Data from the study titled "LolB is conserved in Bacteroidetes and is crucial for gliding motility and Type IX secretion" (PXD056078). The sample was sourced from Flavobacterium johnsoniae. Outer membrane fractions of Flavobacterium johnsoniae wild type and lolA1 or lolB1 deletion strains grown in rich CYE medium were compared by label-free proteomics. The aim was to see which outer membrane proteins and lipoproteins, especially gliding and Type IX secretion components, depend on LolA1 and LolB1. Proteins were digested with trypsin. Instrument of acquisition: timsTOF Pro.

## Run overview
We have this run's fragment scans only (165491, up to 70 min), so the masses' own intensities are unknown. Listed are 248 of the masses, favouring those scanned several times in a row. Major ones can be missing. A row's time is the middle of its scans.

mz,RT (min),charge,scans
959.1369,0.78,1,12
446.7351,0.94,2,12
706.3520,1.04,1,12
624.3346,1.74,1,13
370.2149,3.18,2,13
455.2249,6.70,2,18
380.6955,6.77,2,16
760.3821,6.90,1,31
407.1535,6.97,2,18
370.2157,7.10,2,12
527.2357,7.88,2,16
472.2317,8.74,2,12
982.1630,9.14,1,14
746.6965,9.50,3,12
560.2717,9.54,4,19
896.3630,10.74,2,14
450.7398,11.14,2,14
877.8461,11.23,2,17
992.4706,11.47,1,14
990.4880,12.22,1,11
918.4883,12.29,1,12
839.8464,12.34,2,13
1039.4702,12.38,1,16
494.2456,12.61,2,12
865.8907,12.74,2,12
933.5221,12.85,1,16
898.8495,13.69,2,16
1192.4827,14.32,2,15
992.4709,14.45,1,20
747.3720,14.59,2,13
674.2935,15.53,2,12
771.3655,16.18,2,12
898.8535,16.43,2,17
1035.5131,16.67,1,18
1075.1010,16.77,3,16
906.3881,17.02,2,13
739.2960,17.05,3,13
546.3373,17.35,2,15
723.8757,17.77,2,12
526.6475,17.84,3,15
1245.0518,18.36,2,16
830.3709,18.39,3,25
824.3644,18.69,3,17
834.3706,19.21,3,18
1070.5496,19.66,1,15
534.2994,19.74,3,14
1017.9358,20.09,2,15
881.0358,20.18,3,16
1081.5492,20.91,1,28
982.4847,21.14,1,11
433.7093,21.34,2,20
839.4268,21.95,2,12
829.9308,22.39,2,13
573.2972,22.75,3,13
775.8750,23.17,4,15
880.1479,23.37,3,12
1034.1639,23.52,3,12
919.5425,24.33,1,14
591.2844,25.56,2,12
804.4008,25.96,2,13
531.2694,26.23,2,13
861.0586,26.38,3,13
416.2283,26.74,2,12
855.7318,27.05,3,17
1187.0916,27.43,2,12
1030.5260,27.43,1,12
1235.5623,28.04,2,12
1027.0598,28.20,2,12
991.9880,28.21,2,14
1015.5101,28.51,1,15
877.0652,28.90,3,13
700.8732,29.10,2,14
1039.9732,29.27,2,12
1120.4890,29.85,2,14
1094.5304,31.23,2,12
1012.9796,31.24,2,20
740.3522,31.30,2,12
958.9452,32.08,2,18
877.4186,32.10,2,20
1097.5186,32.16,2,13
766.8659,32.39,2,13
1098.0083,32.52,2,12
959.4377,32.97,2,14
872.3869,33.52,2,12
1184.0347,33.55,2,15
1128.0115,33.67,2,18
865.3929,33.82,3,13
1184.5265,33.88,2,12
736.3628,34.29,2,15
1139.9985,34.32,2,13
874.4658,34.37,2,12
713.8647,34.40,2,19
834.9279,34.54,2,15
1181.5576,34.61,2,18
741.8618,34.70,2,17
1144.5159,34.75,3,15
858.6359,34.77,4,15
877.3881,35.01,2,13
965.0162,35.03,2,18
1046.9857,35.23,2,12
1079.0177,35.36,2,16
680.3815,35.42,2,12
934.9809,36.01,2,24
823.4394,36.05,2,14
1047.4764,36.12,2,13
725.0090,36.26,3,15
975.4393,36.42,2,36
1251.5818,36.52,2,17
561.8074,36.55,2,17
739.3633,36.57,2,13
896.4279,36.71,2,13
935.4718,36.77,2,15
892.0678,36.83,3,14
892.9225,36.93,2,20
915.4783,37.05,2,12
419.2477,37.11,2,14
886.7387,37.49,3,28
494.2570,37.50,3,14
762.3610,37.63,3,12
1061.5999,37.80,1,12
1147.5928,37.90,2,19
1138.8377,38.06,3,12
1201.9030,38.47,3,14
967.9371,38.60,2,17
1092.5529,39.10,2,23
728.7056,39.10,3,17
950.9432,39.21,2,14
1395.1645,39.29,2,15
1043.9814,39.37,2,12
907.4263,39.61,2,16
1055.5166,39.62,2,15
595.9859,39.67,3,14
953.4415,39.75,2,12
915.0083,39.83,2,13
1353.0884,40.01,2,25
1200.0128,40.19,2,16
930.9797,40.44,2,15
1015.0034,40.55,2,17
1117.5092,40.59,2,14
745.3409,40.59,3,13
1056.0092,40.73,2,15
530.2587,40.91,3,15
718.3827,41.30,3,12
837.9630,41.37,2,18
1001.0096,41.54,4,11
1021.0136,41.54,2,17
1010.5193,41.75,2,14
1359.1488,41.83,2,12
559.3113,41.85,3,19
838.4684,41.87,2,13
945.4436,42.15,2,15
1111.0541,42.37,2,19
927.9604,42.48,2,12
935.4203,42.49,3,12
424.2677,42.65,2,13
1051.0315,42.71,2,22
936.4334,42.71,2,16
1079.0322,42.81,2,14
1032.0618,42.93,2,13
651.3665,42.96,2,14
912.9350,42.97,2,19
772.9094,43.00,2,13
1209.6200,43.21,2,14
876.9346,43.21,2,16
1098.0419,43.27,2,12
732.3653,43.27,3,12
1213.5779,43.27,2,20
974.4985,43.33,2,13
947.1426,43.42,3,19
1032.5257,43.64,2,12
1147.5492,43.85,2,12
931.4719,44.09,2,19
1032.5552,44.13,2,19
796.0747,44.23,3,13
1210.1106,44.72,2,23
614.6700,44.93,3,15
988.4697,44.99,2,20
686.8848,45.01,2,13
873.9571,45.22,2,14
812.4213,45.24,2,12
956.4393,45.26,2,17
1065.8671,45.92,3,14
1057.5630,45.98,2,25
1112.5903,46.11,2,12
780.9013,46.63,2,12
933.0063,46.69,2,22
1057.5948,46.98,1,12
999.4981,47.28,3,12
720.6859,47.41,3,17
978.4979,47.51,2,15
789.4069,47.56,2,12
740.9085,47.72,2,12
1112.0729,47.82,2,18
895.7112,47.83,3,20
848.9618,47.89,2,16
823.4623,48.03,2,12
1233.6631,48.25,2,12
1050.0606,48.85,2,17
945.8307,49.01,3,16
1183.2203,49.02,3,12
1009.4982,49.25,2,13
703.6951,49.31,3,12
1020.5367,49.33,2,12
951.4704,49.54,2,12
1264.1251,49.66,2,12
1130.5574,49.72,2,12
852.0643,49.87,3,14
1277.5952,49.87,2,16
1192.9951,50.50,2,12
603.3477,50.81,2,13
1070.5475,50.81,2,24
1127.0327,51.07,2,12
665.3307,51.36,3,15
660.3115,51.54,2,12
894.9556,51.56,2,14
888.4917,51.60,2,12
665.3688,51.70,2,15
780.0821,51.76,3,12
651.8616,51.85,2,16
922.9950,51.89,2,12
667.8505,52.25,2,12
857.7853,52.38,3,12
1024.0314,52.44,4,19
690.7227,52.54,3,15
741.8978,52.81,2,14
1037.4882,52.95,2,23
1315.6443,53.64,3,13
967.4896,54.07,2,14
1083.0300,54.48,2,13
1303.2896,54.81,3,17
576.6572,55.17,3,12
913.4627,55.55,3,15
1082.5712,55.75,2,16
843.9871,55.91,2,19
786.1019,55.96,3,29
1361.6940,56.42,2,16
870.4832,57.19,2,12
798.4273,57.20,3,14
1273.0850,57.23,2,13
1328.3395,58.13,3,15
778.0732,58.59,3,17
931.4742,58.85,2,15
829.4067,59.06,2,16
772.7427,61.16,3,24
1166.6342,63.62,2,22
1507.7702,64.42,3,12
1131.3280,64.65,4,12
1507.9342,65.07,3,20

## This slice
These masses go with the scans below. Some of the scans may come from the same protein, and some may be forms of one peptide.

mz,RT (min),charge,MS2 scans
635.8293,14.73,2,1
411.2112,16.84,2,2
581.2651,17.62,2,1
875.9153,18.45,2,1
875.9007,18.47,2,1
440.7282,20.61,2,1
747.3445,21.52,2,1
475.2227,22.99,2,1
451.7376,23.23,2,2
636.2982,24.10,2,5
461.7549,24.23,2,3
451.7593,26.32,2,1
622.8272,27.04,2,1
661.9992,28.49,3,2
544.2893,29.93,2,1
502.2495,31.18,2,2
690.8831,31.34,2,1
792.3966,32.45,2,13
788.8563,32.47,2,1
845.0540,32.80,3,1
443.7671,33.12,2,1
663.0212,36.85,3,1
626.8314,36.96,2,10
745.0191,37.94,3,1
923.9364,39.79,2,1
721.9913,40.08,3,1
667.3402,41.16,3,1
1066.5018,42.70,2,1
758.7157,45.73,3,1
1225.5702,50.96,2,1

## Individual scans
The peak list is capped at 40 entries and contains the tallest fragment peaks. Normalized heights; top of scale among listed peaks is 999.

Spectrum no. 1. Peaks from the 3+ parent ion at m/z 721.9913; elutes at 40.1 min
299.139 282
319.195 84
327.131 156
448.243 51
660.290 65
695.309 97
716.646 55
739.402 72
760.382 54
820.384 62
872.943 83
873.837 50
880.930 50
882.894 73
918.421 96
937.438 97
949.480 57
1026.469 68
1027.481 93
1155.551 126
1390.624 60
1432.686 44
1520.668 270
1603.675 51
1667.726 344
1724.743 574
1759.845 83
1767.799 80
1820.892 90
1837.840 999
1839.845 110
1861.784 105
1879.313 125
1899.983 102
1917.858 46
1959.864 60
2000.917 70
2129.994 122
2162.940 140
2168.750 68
Top hit: YYLGFMAYEGDDYKEATK
Assignment confidence: 99%
Other candidates: none
Protein: Tetratricopeptide TPR_2 repeat protein (Fjoh_2246, A5FHQ3)
Marked peaks:
| m/z | ion |
|---|---|
| 319.195 | y3 |
| 448.243 | y4 |
| 739.402 | y6 |
| 1026.469 | y9 |
| 695.309 | y12^2 |
| 1520.668 | y13 |
| 1667.726 | y14 |
| 1724.743 | y15 |
| 1837.840 | y16 |
| 2000.917 | y17 |
| 327.131 | b2 |
| 299.139 | a2 |

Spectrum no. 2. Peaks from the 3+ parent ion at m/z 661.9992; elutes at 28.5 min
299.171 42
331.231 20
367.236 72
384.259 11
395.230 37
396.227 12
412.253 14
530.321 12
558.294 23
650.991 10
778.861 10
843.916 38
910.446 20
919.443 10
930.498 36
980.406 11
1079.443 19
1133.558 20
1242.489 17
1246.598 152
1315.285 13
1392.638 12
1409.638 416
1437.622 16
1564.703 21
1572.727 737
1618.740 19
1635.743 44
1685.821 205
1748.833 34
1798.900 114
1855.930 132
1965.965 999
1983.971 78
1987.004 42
Top hit: QGLIYYNSDRDEQALAK
Assignment confidence: 99%
Other candidates: none
Protein: Tetratricopeptide TPR_2 repeat protein (Fjoh_2246, A5FHQ3)
Marked peaks:
| m/z | ion |
|---|---|
| 331.231 | y3 |
| 530.321 | y5 |
| 930.498 | y8 |
| 1246.598 | y11 |
| 1409.638 | y12 |
| 1572.727 | y13 |
| 1685.821 | y14 |
| 1798.900 | y15 |
| 1855.930 | y16 |
| 299.171 | b3 |
| 412.253 | b4 |
| 919.443 | b16^2 |
| 384.259 | y4-18 |
| 1392.638 | y12-17 |
| 395.230 | b4-17 |
| 558.294 | b5-17 |
| 1437.622 | b12-17 |
| 1564.703 | b13-18 |
| 1635.743 | b14-18 |
| 1748.833 | b15-18 |
| 910.446 | b16-18^2 |
| 1983.971 | precursor |

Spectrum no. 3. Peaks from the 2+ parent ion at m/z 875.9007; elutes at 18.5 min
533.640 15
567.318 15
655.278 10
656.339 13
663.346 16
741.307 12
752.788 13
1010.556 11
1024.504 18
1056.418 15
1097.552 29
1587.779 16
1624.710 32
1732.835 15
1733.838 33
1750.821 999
Top hit: YFDEVSGEEKYKEK
Assignment confidence: 90%
Other candidates: none
Protein: Tetratricopeptide TPR_2 repeat protein (Fjoh_2246, A5FHQ3)
Marked peaks:
| m/z | ion |
|---|---|
| 567.318 | y4 |
| 1097.552 | y9 |
| 663.346 | y11^2 |
| 1587.779 | y13 |
| 741.307 | b6 |
| 1056.418 | b9 |
| 1750.821 | precursor |

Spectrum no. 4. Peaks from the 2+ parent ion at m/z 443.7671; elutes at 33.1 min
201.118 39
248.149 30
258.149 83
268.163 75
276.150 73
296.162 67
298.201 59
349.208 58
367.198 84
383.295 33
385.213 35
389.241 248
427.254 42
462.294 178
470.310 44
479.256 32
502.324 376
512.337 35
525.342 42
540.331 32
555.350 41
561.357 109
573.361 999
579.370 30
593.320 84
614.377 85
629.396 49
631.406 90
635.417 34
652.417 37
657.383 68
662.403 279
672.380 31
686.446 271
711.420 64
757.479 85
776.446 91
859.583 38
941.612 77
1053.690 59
Top hit: EALALLEK
Assignment confidence: 99%
Other candidates: none
Protein: Tetratricopeptide TPR_2 repeat protein (Fjoh_2246, A5FHQ3)
Marked peaks:
| m/z | ion |
|---|---|
| 276.150 | y2 |
| 389.241 | y3 |
| 502.324 | y4 |
| 573.361 | y5 |
| 686.446 | y6 |
| 757.479 | y7 |
| 385.213 | b4 |
| 258.149 | y2-18 |
| 555.350 | y5-18 |
| 296.162 | b3-18 |
| 367.198 | b4-18 |
| 427.254 | ALLE internal |

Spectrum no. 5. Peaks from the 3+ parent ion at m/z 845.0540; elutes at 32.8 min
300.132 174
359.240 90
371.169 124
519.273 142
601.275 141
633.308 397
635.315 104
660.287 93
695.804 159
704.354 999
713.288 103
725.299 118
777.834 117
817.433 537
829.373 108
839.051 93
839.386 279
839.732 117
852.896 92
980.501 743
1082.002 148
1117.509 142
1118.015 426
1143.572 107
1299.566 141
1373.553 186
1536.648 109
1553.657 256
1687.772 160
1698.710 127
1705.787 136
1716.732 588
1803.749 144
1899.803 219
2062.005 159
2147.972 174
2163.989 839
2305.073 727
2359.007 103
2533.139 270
Top hit: NNAATEEVKSDC[Carbamidomethyl]AYYIANC[Carbamidomethyl]AIR
Assignment confidence: 99%
Other candidates: none
Protein: Tetratricopeptide TPR_2 repeat protein (Fjoh_2246, A5FHQ3)
Marked peaks:
| m/z | ion |
|---|---|
| 359.240 | y3 |
| 519.273 | y4 |
| 633.308 | y5 |
| 704.354 | y6 |
| 817.433 | y7 |
| 980.501 | y8 |
| 1143.572 | y9 |
| 852.896 | y14^2 |
| 1082.002 | y18^2 |
| 1117.509 | y19^2 |
| 2305.073 | y20 |
| 300.132 | b3 |
| 371.169 | b4 |
| 829.373 | b8 |
| 660.287 | b12^2 |
| 695.804 | b13^2 |
| 1553.657 | b14 |
| 1716.732 | b15 |
| 2359.007 | b21 |
| 1687.772 | y14-17 |
| 1373.553 | b13-17 |
| 1536.648 | b14-17 |
| 1698.710 | b15-18 |
| 839.051 | precursor-18^3 |
| 839.386 | precursor-17^3 |

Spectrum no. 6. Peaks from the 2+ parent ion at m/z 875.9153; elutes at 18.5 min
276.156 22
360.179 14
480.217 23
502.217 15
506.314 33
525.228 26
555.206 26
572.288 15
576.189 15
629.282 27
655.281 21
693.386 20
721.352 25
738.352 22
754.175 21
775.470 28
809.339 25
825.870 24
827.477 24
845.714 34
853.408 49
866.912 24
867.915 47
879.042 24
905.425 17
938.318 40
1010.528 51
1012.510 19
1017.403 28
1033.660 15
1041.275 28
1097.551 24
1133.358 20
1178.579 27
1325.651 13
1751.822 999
Top hit: YFDEVSGEEKYKEK
Assignment confidence: 90%
Other candidates: none
Protein: Tetratricopeptide TPR_2 repeat protein (Fjoh_2246, A5FHQ3)
Marked peaks:
| m/z | ion |
|---|---|
| 276.156 | y2 |
| 1010.528 | y8 |
| 1097.551 | y9 |
| 1325.651 | y11 |
| 555.206 | b4 |
| 738.352 | b12^2 |
| 866.912 | precursor-18^2 |

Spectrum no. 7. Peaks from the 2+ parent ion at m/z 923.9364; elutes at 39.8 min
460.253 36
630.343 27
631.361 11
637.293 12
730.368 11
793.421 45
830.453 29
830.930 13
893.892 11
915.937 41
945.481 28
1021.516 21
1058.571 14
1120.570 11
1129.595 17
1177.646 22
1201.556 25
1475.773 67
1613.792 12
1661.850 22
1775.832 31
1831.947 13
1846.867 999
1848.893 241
Top hit: ALQWFDKVDESYMSK
Assignment confidence: 60%
Other candidates: none
Protein: Tetratricopeptide TPR_2 repeat protein (Fjoh_2246, A5FHQ3), if the peptide is right
Marked peaks:
| m/z | ion |
|---|---|
| 1201.556 | y10 |
| 1775.832 | y14 |
| 1846.867 | precursor |

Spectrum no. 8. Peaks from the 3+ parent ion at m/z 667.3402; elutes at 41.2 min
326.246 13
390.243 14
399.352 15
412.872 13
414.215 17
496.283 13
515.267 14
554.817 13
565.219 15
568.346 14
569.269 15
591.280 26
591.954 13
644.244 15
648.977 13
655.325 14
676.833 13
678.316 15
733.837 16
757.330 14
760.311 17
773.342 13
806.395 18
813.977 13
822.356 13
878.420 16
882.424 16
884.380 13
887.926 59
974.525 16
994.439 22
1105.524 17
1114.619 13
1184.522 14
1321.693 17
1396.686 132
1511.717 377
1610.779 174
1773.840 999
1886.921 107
Top hit: LIYVDSGRVDEYASWVK
Assignment confidence: 90%
Other candidates: none
Protein: Tetratricopeptide TPR_2 repeat protein (Fjoh_2246, A5FHQ3)
Marked peaks:
| m/z | ion |
|---|---|
| 882.424 | y7 |
| 655.325 | y11^2 |
| 1396.686 | y12 |
| 1511.717 | y13 |
| 1610.779 | y14 |
| 1773.840 | y15 |
| 591.954 | y15^3 |
| 1886.921 | y16 |
| 390.243 | b3 |
| 878.420 | y15-18^2 |

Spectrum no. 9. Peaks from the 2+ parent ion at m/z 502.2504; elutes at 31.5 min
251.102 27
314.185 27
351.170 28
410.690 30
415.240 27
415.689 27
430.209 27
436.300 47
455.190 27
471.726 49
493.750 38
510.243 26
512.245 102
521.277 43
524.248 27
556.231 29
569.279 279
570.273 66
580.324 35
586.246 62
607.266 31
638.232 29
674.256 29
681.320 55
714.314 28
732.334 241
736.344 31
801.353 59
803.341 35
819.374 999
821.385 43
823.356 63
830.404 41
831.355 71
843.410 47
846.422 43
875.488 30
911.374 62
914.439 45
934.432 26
Top hit: ALSYGFMSK
Assignment confidence: 99%
Other candidates: none
Protein: Tetratricopeptide TPR_2 repeat protein (Fjoh_2246, A5FHQ3)
Marked peaks:
| m/z | ion |
|---|---|
| 512.245 | y4 |
| 569.279 | y5 |
| 732.334 | y6 |
| 819.374 | y7 |
| 714.314 | y6-18 |
| 801.353 | y7-18 |
| 914.439 | y8-18 |
| 251.102 | SY internal |
| 455.190 | SYGF internal |

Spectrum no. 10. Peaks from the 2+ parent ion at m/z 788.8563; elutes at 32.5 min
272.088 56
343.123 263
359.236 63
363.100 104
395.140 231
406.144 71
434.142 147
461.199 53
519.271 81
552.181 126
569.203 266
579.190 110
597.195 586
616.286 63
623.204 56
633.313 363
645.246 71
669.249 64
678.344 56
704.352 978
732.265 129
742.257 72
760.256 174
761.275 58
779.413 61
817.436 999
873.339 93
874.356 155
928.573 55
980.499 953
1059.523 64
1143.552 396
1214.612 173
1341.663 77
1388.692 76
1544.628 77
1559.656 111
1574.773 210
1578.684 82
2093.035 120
Against scan 5, this peptide measures about 956.44 Da lighter. Recurring here: scan 5's y3, y4, y5, y6, y7, y8 and y9.
Top hit: SDC[Carbamidomethyl]AYYIANC[Carbamidomethyl]AIR
Assignment confidence: 90%
Other candidates: none
Protein: Tetratricopeptide TPR_2 repeat protein (Fjoh_2246, A5FHQ3)
Marked peaks:
| m/z | ion |
|---|---|
| 359.236 | y3 |
| 519.271 | y4 |
| 633.313 | y5 |
| 704.352 | y6 |
| 817.436 | y7 |
| 980.499 | y8 |
| 1143.552 | y9 |
| 1214.612 | y10 |
| 363.100 | b3 |
| 434.142 | b4 |
| 597.195 | b5 |
| 760.256 | b6 |
| 873.339 | b7 |
| 616.286 | y5-17 |
| 579.190 | b5-18 |
| 742.257 | b6-18 |
| 569.203 | a5 |
| 732.265 | a6 |
| 395.140 | C[Carbamidomethyl]AY internal |

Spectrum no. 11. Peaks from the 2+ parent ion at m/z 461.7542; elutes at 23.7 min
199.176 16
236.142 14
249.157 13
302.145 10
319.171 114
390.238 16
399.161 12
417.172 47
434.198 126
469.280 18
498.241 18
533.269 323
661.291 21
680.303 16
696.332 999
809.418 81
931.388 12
Relative to scan 8, this peptide measures about 1077.50 Da lighter. Recurring here: scan 8's b3. Shifted by that mass: that scan's y14 to 533.269 (y5 here), y15 to 696.332 (y6 here), y16 to 809.418 (y7 here).
Top hit: LIYVDSGR
Assignment confidence: 99%
Other candidates: none
Protein: Tetratricopeptide TPR_2 repeat protein (Fjoh_2246, A5FHQ3)
Marked peaks:
| m/z | ion |
|---|---|
| 319.171 | y3 |
| 434.198 | y4 |
| 533.269 | y5 |
| 696.332 | y6 |
| 809.418 | y7 |
| 390.238 | b3 |
| 302.145 | y3-17 |
| 417.172 | y4-17 |

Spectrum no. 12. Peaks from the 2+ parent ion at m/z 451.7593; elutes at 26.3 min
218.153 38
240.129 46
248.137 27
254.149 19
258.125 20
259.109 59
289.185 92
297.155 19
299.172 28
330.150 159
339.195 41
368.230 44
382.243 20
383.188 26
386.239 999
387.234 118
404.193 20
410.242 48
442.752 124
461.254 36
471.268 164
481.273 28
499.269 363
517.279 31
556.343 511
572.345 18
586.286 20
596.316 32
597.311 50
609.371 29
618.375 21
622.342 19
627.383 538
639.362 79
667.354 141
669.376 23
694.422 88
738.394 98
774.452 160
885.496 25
Top hit: QFAGLPAAK
Assignment confidence: 99%
Other candidates: none
Protein: Tetratricopeptide TPR_2 repeat protein (Fjoh_2246, A5FHQ3)
Marked peaks:
| m/z | ion |
|---|---|
| 218.153 | y2 |
| 289.185 | y3 |
| 386.239 | y4 |
| 556.343 | y6 |
| 627.383 | y7 |
| 774.452 | y8 |
| 404.193 | b4 |
| 517.279 | b5 |
| 368.230 | y4-18 |
| 258.125 | b2-18 |
| 259.109 | b2-17 |
| 330.150 | b3-17 |
| 499.269 | b5-18 |
| 596.316 | b6-18 |
| 597.311 | b6-17 |
| 667.354 | b7-18 |
| 738.394 | b8-18 |
| 248.137 | a2 |
| 442.752 | precursor-18^2 |

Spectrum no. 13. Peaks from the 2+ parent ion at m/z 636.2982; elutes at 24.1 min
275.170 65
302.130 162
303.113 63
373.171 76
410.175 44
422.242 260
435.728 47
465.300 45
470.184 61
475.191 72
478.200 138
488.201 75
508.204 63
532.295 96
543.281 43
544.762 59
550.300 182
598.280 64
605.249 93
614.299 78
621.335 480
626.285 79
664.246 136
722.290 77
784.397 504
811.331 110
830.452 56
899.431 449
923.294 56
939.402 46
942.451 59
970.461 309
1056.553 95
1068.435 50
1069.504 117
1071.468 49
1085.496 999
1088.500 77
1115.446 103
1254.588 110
Top hit: SVDADYAQFQK
Assignment confidence: 99%
Other candidates: none
Protein: Tetratricopeptide TPR_2 repeat protein (Fjoh_2246, A5FHQ3)
Marked peaks:
| m/z | ion |
|---|---|
| 275.170 | y2 |
| 422.242 | y3 |
| 550.300 | y4 |
| 621.335 | y5 |
| 784.397 | y6 |
| 899.431 | y7 |
| 970.461 | y8 |
| 1085.496 | y9 |
| 302.130 | b3 |
| 373.171 | b4 |
| 488.201 | b5 |
| 722.290 | b7 |
| 470.184 | b5-18 |

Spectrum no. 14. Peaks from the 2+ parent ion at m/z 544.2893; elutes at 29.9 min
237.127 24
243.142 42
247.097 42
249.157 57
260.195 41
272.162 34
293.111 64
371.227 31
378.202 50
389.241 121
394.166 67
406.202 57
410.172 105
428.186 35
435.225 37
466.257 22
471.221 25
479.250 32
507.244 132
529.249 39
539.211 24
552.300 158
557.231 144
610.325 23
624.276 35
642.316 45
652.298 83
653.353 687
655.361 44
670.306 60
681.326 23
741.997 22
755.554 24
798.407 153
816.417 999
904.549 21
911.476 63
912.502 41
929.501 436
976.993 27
Top hit: SAIYTYELK
Assignment confidence: 99%
Other candidates: none
Protein: Tetratricopeptide TPR_2 repeat protein (Fjoh_2246, A5FHQ3)
Marked peaks:
| m/z | ion |
|---|---|
| 260.195 | y2 |
| 389.241 | y3 |
| 552.300 | y4 |
| 653.353 | y5 |
| 816.417 | y6 |
| 929.501 | y7 |
| 272.162 | b3 |
| 435.225 | b4 |
| 371.227 | y3-18 |
| 798.407 | y6-18 |
| 681.326 | b6-18 |
| 378.202 | IYT internal |
| 406.202 | YEL internal |
| 410.172 | YTY-18 internal |
| 428.186 | YTY internal |
| 507.244 | TYEL internal |

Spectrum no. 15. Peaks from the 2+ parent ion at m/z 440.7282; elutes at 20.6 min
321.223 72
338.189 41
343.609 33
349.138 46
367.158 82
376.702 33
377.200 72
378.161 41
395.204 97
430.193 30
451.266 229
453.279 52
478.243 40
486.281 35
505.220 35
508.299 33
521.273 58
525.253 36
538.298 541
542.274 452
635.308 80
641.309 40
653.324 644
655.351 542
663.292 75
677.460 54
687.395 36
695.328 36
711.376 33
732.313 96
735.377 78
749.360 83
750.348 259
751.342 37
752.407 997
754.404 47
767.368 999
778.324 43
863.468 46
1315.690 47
Top hit: LNDSYLR
Assignment confidence: 99%
Other candidates: none
Protein: Tetratricopeptide TPR_2 repeat protein (Fjoh_2246, A5FHQ3)
Marked peaks:
| m/z | ion |
|---|---|
| 451.266 | y3 |
| 538.298 | y4 |
| 653.324 | y5 |
| 767.368 | y6 |
| 430.193 | b4 |
| 521.273 | y4-17 |
| 635.308 | y5-18 |
| 749.360 | y6-18 |
| 750.348 | y6-17 |
Likely also present: KPIFGYR [z=2] - y3 395.204, y4 542.274, y5 655.351, y6 752.407

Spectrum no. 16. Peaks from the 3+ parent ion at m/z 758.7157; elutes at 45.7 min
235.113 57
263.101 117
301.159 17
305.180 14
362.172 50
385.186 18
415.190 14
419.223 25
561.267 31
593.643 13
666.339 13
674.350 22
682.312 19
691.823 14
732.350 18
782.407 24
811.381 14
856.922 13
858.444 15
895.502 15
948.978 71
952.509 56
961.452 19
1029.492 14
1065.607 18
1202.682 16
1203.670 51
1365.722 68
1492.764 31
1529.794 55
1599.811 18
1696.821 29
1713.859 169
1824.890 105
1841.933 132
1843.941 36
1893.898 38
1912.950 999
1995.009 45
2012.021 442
Top hit: DFVAQNAYYHLGLSYLNTGK
Assignment confidence: 99%
Other candidates: none
Protein: Tetratricopeptide TPR_2 repeat protein (Fjoh_2246, A5FHQ3)
Marked peaks:
| m/z | ion |
|---|---|
| 305.180 | y3 |
| 419.223 | y4 |
| 782.407 | y7 |
| 895.502 | y8 |
| 952.509 | y9 |
| 1065.607 | y10 |
| 1365.722 | y12 |
| 1599.811 | y14 |
| 1713.859 | y15 |
| 1841.933 | y16 |
| 1912.950 | y17 |
| 2012.021 | y18 |
| 263.101 | b2 |
| 362.172 | b3 |
| 561.267 | b5 |
| 674.350 | y12-18^2 |
| 1696.821 | y15-17 |
| 1824.890 | y16-17 |
| 1995.009 | y18-17 |
| 415.190 | b4-18 |
| 385.186 | AQNA internal |

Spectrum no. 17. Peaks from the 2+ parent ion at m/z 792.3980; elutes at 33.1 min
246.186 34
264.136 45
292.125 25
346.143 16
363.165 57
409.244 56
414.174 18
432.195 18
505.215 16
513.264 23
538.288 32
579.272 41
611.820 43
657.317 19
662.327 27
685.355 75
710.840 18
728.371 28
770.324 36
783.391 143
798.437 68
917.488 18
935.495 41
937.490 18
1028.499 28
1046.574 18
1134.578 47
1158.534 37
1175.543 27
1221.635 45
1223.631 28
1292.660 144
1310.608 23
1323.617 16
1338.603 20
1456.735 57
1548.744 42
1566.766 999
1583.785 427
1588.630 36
Top hit: QYASAQHIFEYVK
Assignment confidence: 99%
Other candidates: none
Protein: Tetratricopeptide TPR_2 repeat protein (Fjoh_2246, A5FHQ3)
Marked peaks:
| m/z | ion |
|---|---|
| 409.244 | y3 |
| 538.288 | y4 |
| 685.355 | y5 |
| 798.437 | y6 |
| 935.495 | y7 |
| 1134.578 | y9 |
| 1221.635 | y10 |
| 1292.660 | y11 |
| 728.371 | y12^2 |
| 292.125 | b2 |
| 363.165 | b3 |
| 1175.543 | b10 |
| 1338.603 | b11 |
| 917.488 | y7-18 |
| 346.143 | b3-17 |
| 1028.499 | b9-18 |
| 1158.534 | b10-17 |
| 579.272 | b10-18^2 |
| 710.840 | b12-17^2 |
| 264.136 | a2 |
| 1310.608 | a11 |
| 783.391 | precursor-18^2 |
| 1583.785 | precursor |

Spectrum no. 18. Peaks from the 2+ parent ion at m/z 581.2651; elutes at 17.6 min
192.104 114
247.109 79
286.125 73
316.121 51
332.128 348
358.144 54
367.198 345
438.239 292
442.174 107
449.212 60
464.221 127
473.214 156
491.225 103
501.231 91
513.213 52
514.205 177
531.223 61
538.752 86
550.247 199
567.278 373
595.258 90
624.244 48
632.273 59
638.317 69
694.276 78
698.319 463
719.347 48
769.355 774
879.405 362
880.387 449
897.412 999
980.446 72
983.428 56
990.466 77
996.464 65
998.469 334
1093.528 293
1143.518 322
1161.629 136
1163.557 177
Top hit: YTQAMEAYGK
Assignment confidence: 99%
Other candidates: none
Protein: Tetratricopeptide TPR_2 repeat protein (Fjoh_2246, A5FHQ3)
Marked peaks:
| m/z | ion |
|---|---|
| 367.198 | y3 |
| 438.239 | y4 |
| 567.278 | y5 |
| 698.319 | y6 |
| 769.355 | y7 |
| 897.412 | y8 |
| 449.212 | y8^2 |
| 998.469 | y9 |
| 464.221 | b4 |
| 595.258 | b5 |
| 550.247 | y5-17 |
| 879.405 | y8-18 |
| 880.387 | y8-17 |
| 980.446 | y9-18 |
| 491.225 | y9-17^2 |
| 247.109 | b2-18 |
| 332.128 | AME internal |

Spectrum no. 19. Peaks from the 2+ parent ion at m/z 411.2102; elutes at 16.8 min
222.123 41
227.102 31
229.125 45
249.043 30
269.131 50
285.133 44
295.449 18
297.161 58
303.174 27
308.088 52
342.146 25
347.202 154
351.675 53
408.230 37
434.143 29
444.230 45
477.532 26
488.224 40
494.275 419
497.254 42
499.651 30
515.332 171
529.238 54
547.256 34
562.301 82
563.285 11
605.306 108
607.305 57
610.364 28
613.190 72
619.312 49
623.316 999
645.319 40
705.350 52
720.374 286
Top hit: TPEFTAR
Assignment confidence: 99%
Other candidates: none
Protein: Tetratricopeptide TPR_2 repeat protein (Fjoh_2246, A5FHQ3)
Marked peaks:
| m/z | ion |
|---|---|
| 347.202 | y3 |
| 494.275 | y4 |
| 623.316 | y5 |
| 720.374 | y6 |
| 229.125 | y2-17 |
| 605.306 | y5-18 |
| 227.102 | PE internal |

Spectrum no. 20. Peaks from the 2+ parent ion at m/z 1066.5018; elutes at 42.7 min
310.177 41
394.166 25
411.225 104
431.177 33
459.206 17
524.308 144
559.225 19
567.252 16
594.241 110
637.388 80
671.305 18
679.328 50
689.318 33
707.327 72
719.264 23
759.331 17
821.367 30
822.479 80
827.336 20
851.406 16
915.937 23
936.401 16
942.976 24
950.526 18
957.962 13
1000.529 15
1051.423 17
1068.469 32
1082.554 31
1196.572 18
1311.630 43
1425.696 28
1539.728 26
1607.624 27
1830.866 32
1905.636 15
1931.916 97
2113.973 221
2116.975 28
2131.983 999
Top hit: AETEYLNDDMQNALLTYK
Assignment confidence: 99%
Other candidates: none
Protein: Tetratricopeptide TPR_2 repeat protein (Fjoh_2246, A5FHQ3)
Marked peaks:
| m/z | ion |
|---|---|
| 310.177 | y2 |
| 411.225 | y3 |
| 524.308 | y4 |
| 637.388 | y5 |
| 822.479 | y7 |
| 950.526 | y8 |
| 1311.630 | y11 |
| 851.406 | y14^2 |
| 1830.866 | y15 |
| 915.937 | y15^2 |
| 1931.916 | y16 |
| 431.177 | b4 |
| 594.241 | b5 |
| 707.327 | b6 |
| 821.367 | b7 |
| 936.401 | b8 |
| 1051.423 | b9 |
| 957.962 | y16-17^2 |
| 689.318 | b6-18 |
| 679.328 | a6 |
| 2131.983 | precursor |

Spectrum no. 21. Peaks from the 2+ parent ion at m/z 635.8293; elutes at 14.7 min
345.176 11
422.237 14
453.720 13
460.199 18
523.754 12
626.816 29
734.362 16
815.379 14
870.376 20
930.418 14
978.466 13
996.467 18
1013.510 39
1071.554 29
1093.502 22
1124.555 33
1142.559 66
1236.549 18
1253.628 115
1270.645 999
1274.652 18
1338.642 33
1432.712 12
Top hit: KESDKFNFQK
Assignment confidence: 99%
Other candidates: none
Protein: Tetratricopeptide TPR_2 repeat protein (Fjoh_2246, A5FHQ3)
Marked peaks:
| m/z | ion |
|---|---|
| 422.237 | y3 |
| 1013.510 | y8 |
| 1142.559 | y9 |
| 345.176 | b3 |
| 460.199 | b4 |
| 996.467 | b8 |
| 1124.555 | b9 |
| 978.466 | b8-18 |
| 626.816 | precursor-18^2 |
| 1270.645 | precursor |

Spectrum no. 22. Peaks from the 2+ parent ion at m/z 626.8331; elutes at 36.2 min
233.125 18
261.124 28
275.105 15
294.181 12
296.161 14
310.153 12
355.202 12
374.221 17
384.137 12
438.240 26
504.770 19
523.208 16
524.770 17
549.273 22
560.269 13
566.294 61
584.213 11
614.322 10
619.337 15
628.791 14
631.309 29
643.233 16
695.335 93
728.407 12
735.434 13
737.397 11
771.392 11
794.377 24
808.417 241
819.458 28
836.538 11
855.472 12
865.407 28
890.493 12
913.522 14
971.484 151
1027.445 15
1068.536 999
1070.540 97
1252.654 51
Top hit: AIPYLEQYAGK
Assignment confidence: 99%
Other candidates: none
Protein: Tetratricopeptide TPR_2 repeat protein (Fjoh_2246, A5FHQ3)
Marked peaks:
| m/z | ion |
|---|---|
| 566.294 | y5 |
| 695.335 | y6 |
| 808.417 | y7 |
| 971.484 | y8 |
| 1068.536 | y9 |
| 1252.654 | precursor |
| 261.124 | PY internal |
| 631.309 | PYLEQ internal |
| 794.377 | PYLEQY internal |

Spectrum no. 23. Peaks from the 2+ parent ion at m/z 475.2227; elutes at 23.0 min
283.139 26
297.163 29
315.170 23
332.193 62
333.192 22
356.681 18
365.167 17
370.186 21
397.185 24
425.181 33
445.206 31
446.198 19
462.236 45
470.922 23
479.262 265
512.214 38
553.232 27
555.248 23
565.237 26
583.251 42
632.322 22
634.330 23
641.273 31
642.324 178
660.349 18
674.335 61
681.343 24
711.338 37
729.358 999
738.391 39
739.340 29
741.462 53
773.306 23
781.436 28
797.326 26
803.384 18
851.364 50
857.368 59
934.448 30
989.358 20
Top hit: GYSYFNAK
Assignment confidence: 99%
Other candidates: none
Protein: Tetratricopeptide TPR_2 repeat protein (Fjoh_2246, A5FHQ3)
Marked peaks:
| m/z | ion |
|---|---|
| 332.193 | y3 |
| 479.262 | y4 |
| 642.324 | y5 |
| 729.358 | y6 |
| 315.170 | y3-17 |
| 462.236 | y4-17 |
| 711.338 | y6-18 |
| 425.181 | YFN internal |
| 512.214 | SYFN internal |

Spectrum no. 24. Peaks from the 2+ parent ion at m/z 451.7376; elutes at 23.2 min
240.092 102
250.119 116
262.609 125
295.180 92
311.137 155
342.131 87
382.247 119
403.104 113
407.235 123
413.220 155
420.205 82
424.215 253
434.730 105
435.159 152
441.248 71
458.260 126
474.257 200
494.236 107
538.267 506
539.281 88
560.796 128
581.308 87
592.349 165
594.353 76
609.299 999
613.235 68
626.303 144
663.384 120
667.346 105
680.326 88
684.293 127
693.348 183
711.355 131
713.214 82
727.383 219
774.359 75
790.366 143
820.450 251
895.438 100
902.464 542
Top hit: QE[Dehydrated]ALNAFK
Assignment confidence: 85%
Other candidates: none
Protein: Tetratricopeptide TPR_2 repeat protein (Fjoh_2246, A5FHQ3)
Marked peaks:
| m/z | ion |
|---|---|
| 592.349 | y5 |
| 663.384 | y6 |
| 311.137 | b3 |
| 424.215 | b4 |
| 538.267 | b5 |
| 609.299 | b6 |
| 581.308 | a6 |

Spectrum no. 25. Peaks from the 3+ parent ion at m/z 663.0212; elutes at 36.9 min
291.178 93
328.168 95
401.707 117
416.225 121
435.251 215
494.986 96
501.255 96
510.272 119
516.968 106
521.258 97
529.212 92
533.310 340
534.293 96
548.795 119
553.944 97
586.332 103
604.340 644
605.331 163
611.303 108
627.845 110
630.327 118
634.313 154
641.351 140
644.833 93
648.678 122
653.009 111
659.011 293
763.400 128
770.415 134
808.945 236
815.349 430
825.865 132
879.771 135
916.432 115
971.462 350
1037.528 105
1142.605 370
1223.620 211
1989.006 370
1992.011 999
Top hit: VAAEFPKTPEALEAVSTAR
Assignment confidence: 60%
Other candidates: none
Protein: Tetratricopeptide TPR_2 repeat protein (Fjoh_2246, A5FHQ3), if the peptide is right
Marked peaks:
| m/z | ion |
|---|---|
| 533.310 | y5 |
| 604.340 | y6 |
| 808.945 | y15^2 |
| 627.845 | b12^2 |
| 416.225 | y4-18 |
| 586.332 | y6-18 |
| 611.303 | PEALEA internal |

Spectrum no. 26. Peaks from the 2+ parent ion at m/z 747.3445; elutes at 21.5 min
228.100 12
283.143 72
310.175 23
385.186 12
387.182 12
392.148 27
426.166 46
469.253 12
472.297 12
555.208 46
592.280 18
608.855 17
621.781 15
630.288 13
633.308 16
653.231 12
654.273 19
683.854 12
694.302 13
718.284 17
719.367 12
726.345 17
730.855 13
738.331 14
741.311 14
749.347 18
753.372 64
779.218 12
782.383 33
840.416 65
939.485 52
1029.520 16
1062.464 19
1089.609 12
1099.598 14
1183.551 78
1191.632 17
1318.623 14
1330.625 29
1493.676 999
Compared with scan 6, the neutral mass is about 257.14 Da lighter. The peaks in common include that scan's b4. Moved by the same mass: that scan's y8 to 753.372 (y6 here), y9 to 840.416 (y7 here).
Top hit: YFDEVSGEEKYK
Assignment confidence: 99%
Other candidates: none
Protein: Tetratricopeptide TPR_2 repeat protein (Fjoh_2246, A5FHQ3)
Marked peaks:
| m/z | ion |
|---|---|
| 310.175 | y2 |
| 753.372 | y6 |
| 840.416 | y7 |
| 939.485 | y8 |
| 1183.551 | y10 |
| 592.280 | y10^2 |
| 1330.625 | y11 |
| 426.166 | b3 |
| 555.208 | b4 |
| 654.273 | b5 |
| 741.311 | b6 |
| 283.143 | a2 |
| 738.331 | precursor-18^2 |
| 1493.676 | precursor |
| 392.148 | FDE internal |

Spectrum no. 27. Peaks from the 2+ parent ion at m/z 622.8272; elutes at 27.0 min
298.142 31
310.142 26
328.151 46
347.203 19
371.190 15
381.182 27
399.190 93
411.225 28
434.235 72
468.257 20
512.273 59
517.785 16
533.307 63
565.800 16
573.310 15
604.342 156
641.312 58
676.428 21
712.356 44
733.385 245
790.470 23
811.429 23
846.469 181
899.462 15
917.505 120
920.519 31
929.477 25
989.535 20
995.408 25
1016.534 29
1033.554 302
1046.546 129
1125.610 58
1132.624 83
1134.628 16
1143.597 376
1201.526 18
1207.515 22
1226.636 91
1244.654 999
Top hit: TPEALEAVSTAR
Assignment confidence: 99%
Other candidates: none
Protein: Tetratricopeptide TPR_2 repeat protein (Fjoh_2246, A5FHQ3)
Marked peaks:
| m/z | ion |
|---|---|
| 347.203 | y3 |
| 434.235 | y4 |
| 533.307 | y5 |
| 604.342 | y6 |
| 733.385 | y7 |
| 846.469 | y8 |
| 917.505 | y9 |
| 1046.546 | y10 |
| 1143.597 | y11 |
| 328.151 | b3 |
| 399.190 | b4 |
| 512.273 | b5 |
| 641.312 | b6 |
| 712.356 | b7 |
| 811.429 | b8 |
| 1125.610 | y11-18 |
| 310.142 | b3-18 |
| 381.182 | b4-18 |
| 371.190 | a4 |
| 1244.654 | precursor |
| 298.142 | PEA internal |
| 411.225 | PEAL internal |
Likely also present: IVNENLITTTK [z=2] - y6 676.428, y7 790.470, y9 1033.554, y10 1132.624

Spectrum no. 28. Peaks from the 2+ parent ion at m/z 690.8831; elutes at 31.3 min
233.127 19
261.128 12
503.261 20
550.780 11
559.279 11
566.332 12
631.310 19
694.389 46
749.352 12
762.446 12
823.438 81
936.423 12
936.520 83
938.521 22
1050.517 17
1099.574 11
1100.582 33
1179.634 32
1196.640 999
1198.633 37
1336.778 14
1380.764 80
Against scan 22, this peptide measures about 128.10 Da heavier. Shifted by that mass: that scan's y5 to 694.389 (y6 here), y6 to 823.438 (y7 here), y7 to 936.520 (y8 here), y8 to 1099.574 (y9 here), y9 to 1196.640 (y10 here).
Top hit: AIPYLEQYAGKK
Assignment confidence: 99%
Other candidates: none
Protein: Tetratricopeptide TPR_2 repeat protein (Fjoh_2246, A5FHQ3)
Marked peaks:
| m/z | ion |
|---|---|
| 566.332 | y5 |
| 694.389 | y6 |
| 823.438 | y7 |
| 936.520 | y8 |
| 1099.574 | y9 |
| 1196.640 | y10 |
| 1380.764 | precursor |
| 631.310 | PYLEQ internal |

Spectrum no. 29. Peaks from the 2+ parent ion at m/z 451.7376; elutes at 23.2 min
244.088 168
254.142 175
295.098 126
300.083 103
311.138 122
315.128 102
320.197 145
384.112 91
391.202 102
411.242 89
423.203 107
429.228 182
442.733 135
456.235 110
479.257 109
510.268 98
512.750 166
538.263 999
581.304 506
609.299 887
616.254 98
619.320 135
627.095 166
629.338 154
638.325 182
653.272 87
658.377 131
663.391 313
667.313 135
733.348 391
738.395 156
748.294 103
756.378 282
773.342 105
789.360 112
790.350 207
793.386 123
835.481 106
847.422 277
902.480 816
Same precursor as scan 24 and at about the same time. Shared peaks include scan 24's b3, b5, b6 and y6.
Top hit: QE[Dehydrated]ALNAFK
Assignment confidence: 55%
Other candidates: none
Protein: Tetratricopeptide TPR_2 repeat protein (Fjoh_2246, A5FHQ3), if the peptide is right
Marked peaks:
| m/z | ion |
|---|---|
| 479.257 | y4 |
| 663.391 | y6 |
| 311.138 | b3 |
| 538.263 | b5 |
| 609.299 | b6 |
| 756.378 | b7 |
| 510.268 | a5 |
| 581.304 | a6 |
| 442.733 | precursor-18^2 |
| 902.480 | precursor |

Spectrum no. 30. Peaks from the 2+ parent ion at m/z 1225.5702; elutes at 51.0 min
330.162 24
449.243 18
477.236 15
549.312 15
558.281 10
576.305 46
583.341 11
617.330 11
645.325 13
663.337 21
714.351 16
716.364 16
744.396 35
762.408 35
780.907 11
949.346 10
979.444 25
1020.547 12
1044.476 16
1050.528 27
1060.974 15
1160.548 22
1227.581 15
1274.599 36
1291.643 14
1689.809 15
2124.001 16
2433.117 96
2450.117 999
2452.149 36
Top hit: TLDFVSVTDAELDNDTYDAAFK
Assignment confidence: 90%
Other candidates: none
Protein: Tetratricopeptide TPR_2 repeat protein (Fjoh_2246, A5FHQ3)
Marked peaks:
| m/z | ion |
|---|---|
| 714.351 | y6 |
| 1044.476 | y9 |
| 1060.974 | y19^2 |
| 330.162 | b3 |
| 477.236 | b4 |
| 576.305 | b5 |
| 663.337 | b6 |
| 762.408 | b7 |
| 1291.643 | b12 |
| 645.325 | b6-18 |
| 744.396 | b7-18 |
| 1160.548 | b11-18 |
| 449.243 | a4 |

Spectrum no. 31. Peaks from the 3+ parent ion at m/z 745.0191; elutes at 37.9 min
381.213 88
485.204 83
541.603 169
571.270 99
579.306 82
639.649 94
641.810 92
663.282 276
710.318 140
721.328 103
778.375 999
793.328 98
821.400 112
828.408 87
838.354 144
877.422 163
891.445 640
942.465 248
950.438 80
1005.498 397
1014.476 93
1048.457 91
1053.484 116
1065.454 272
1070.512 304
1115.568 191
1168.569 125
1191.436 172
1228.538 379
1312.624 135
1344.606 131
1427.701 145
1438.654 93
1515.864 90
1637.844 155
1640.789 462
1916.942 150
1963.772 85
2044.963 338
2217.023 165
Top hit: STDEYKNINYNIGYTYFK
Assignment confidence: 90%
Other candidates: none
Protein: Tetratricopeptide TPR_2 repeat protein (Fjoh_2246, A5FHQ3)
Marked peaks:
| m/z | ion |
|---|---|
| 778.375 | y6 |
| 891.445 | y7 |
| 1005.498 | y8 |
| 1168.569 | y9 |
| 641.810 | y10^2 |
| 1637.844 | y13 |
| 2044.963 | y16 |
| 838.354 | b7 |
| 1228.538 | b10 |
| 1014.476 | y16-17^2 |
| 1048.457 | b9-17 |
| 663.282 | b11-17^2 |
| 1438.654 | b12-17 |
| 485.204 | GYTY internal |

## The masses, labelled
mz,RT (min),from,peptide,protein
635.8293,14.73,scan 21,KESDKFNFQK,Tetratricopeptide TPR_2 repeat protein (A5FHQ3)
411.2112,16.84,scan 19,TPEFTAR,Tetratricopeptide TPR_2 repeat protein (A5FHQ3)
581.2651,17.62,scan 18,YTQAMEAYGK,Tetratricopeptide TPR_2 repeat protein (A5FHQ3)
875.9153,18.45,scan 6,YFDEVSGEEKYKEK,Tetratricopeptide TPR_2 repeat protein (A5FHQ3)
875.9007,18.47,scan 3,YFDEVSGEEKYKEK,Tetratricopeptide TPR_2 repeat protein (A5FHQ3)
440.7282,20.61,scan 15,LNDSYLR,Tetratricopeptide TPR_2 repeat protein (A5FHQ3)
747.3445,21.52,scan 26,YFDEVSGEEKYK,Tetratricopeptide TPR_2 repeat protein (A5FHQ3)
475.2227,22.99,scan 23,GYSYFNAK,Tetratricopeptide TPR_2 repeat protein (A5FHQ3)
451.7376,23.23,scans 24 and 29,QE[Dehydrated]ALNAFK,Tetratricopeptide TPR_2 repeat protein (A5FHQ3)
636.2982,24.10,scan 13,SVDADYAQFQK,Tetratricopeptide TPR_2 repeat protein (A5FHQ3)
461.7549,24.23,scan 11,LIYVDSGR,Tetratricopeptide TPR_2 repeat protein (A5FHQ3)
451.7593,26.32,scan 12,QFAGLPAAK,Tetratricopeptide TPR_2 repeat protein (A5FHQ3)
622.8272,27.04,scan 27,TPEALEAVSTAR,Tetratricopeptide TPR_2 repeat protein (A5FHQ3)
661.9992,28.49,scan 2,QGLIYYNSDRDEQALAK,Tetratricopeptide TPR_2 repeat protein (A5FHQ3)
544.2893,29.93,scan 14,SAIYTYELK,Tetratricopeptide TPR_2 repeat protein (A5FHQ3)
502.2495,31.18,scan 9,ALSYGFMSK,Tetratricopeptide TPR_2 repeat protein (A5FHQ3)
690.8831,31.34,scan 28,AIPYLEQYAGKK,Tetratricopeptide TPR_2 repeat protein (A5FHQ3)
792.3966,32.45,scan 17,QYASAQHIFEYVK,Tetratricopeptide TPR_2 repeat protein (A5FHQ3)
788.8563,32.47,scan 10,SDC[Carbamidomethyl]AYYIANC[Carbamidomethyl]AIR,Tetratricopeptide TPR_2 repeat protein (A5FHQ3)
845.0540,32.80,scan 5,NNAATEEVKSDC[Carbamidomethyl]AYYIANC[Carbamidomethyl]AIR,Tetratricopeptide TPR_2 repeat protein (A5FHQ3)
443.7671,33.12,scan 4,EALALLEK,Tetratricopeptide TPR_2 repeat protein (A5FHQ3)
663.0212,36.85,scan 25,VAAEFPKTPEALEAVSTAR (uncertain),"Tetratricopeptide TPR_2 repeat protein (A5FHQ3), if the peptide is right"
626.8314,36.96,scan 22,AIPYLEQYAGK,Tetratricopeptide TPR_2 repeat protein (A5FHQ3)
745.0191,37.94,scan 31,STDEYKNINYNIGYTYFK,Tetratricopeptide TPR_2 repeat protein (A5FHQ3)
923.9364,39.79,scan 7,ALQWFDKVDESYMSK (uncertain),"Tetratricopeptide TPR_2 repeat protein (A5FHQ3), if the peptide is right"
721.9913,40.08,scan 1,YYLGFMAYEGDDYKEATK,Tetratricopeptide TPR_2 repeat protein (A5FHQ3)
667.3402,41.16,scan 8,LIYVDSGRVDEYASWVK,Tetratricopeptide TPR_2 repeat protein (A5FHQ3)
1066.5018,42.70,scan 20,AETEYLNDDMQNALLTYK,Tetratricopeptide TPR_2 repeat protein (A5FHQ3)
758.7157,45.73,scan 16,DFVAQNAYYHLGLSYLNTGK,Tetratricopeptide TPR_2 repeat protein (A5FHQ3)
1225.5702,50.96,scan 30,TLDFVSVTDAELDNDTYDAAFK,Tetratricopeptide TPR_2 repeat protein (A5FHQ3)

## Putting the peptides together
- Scans 1, 2, 3, 4, 5, 6, 8, 9, 10, 11, 12, 13, 14, 15, 16, 17, 18, 19, 20, 21, 22, 23, 24, 26, 27, 28, 30 and 31: 27 peptides of Tetratricopeptide TPR_2 repeat protein (Fjoh_2246, A5FHQ3). These scans cover residues 24-32, 45-79, 137-154, 178-209, 263-274, 310-329, 331-338, 407-414, 457-463, 469-513, 538-544, 555-564, 570-589, 654-670 and 681-731 of its 1004 residues. Scans 7, 25 and 29 may belong here too.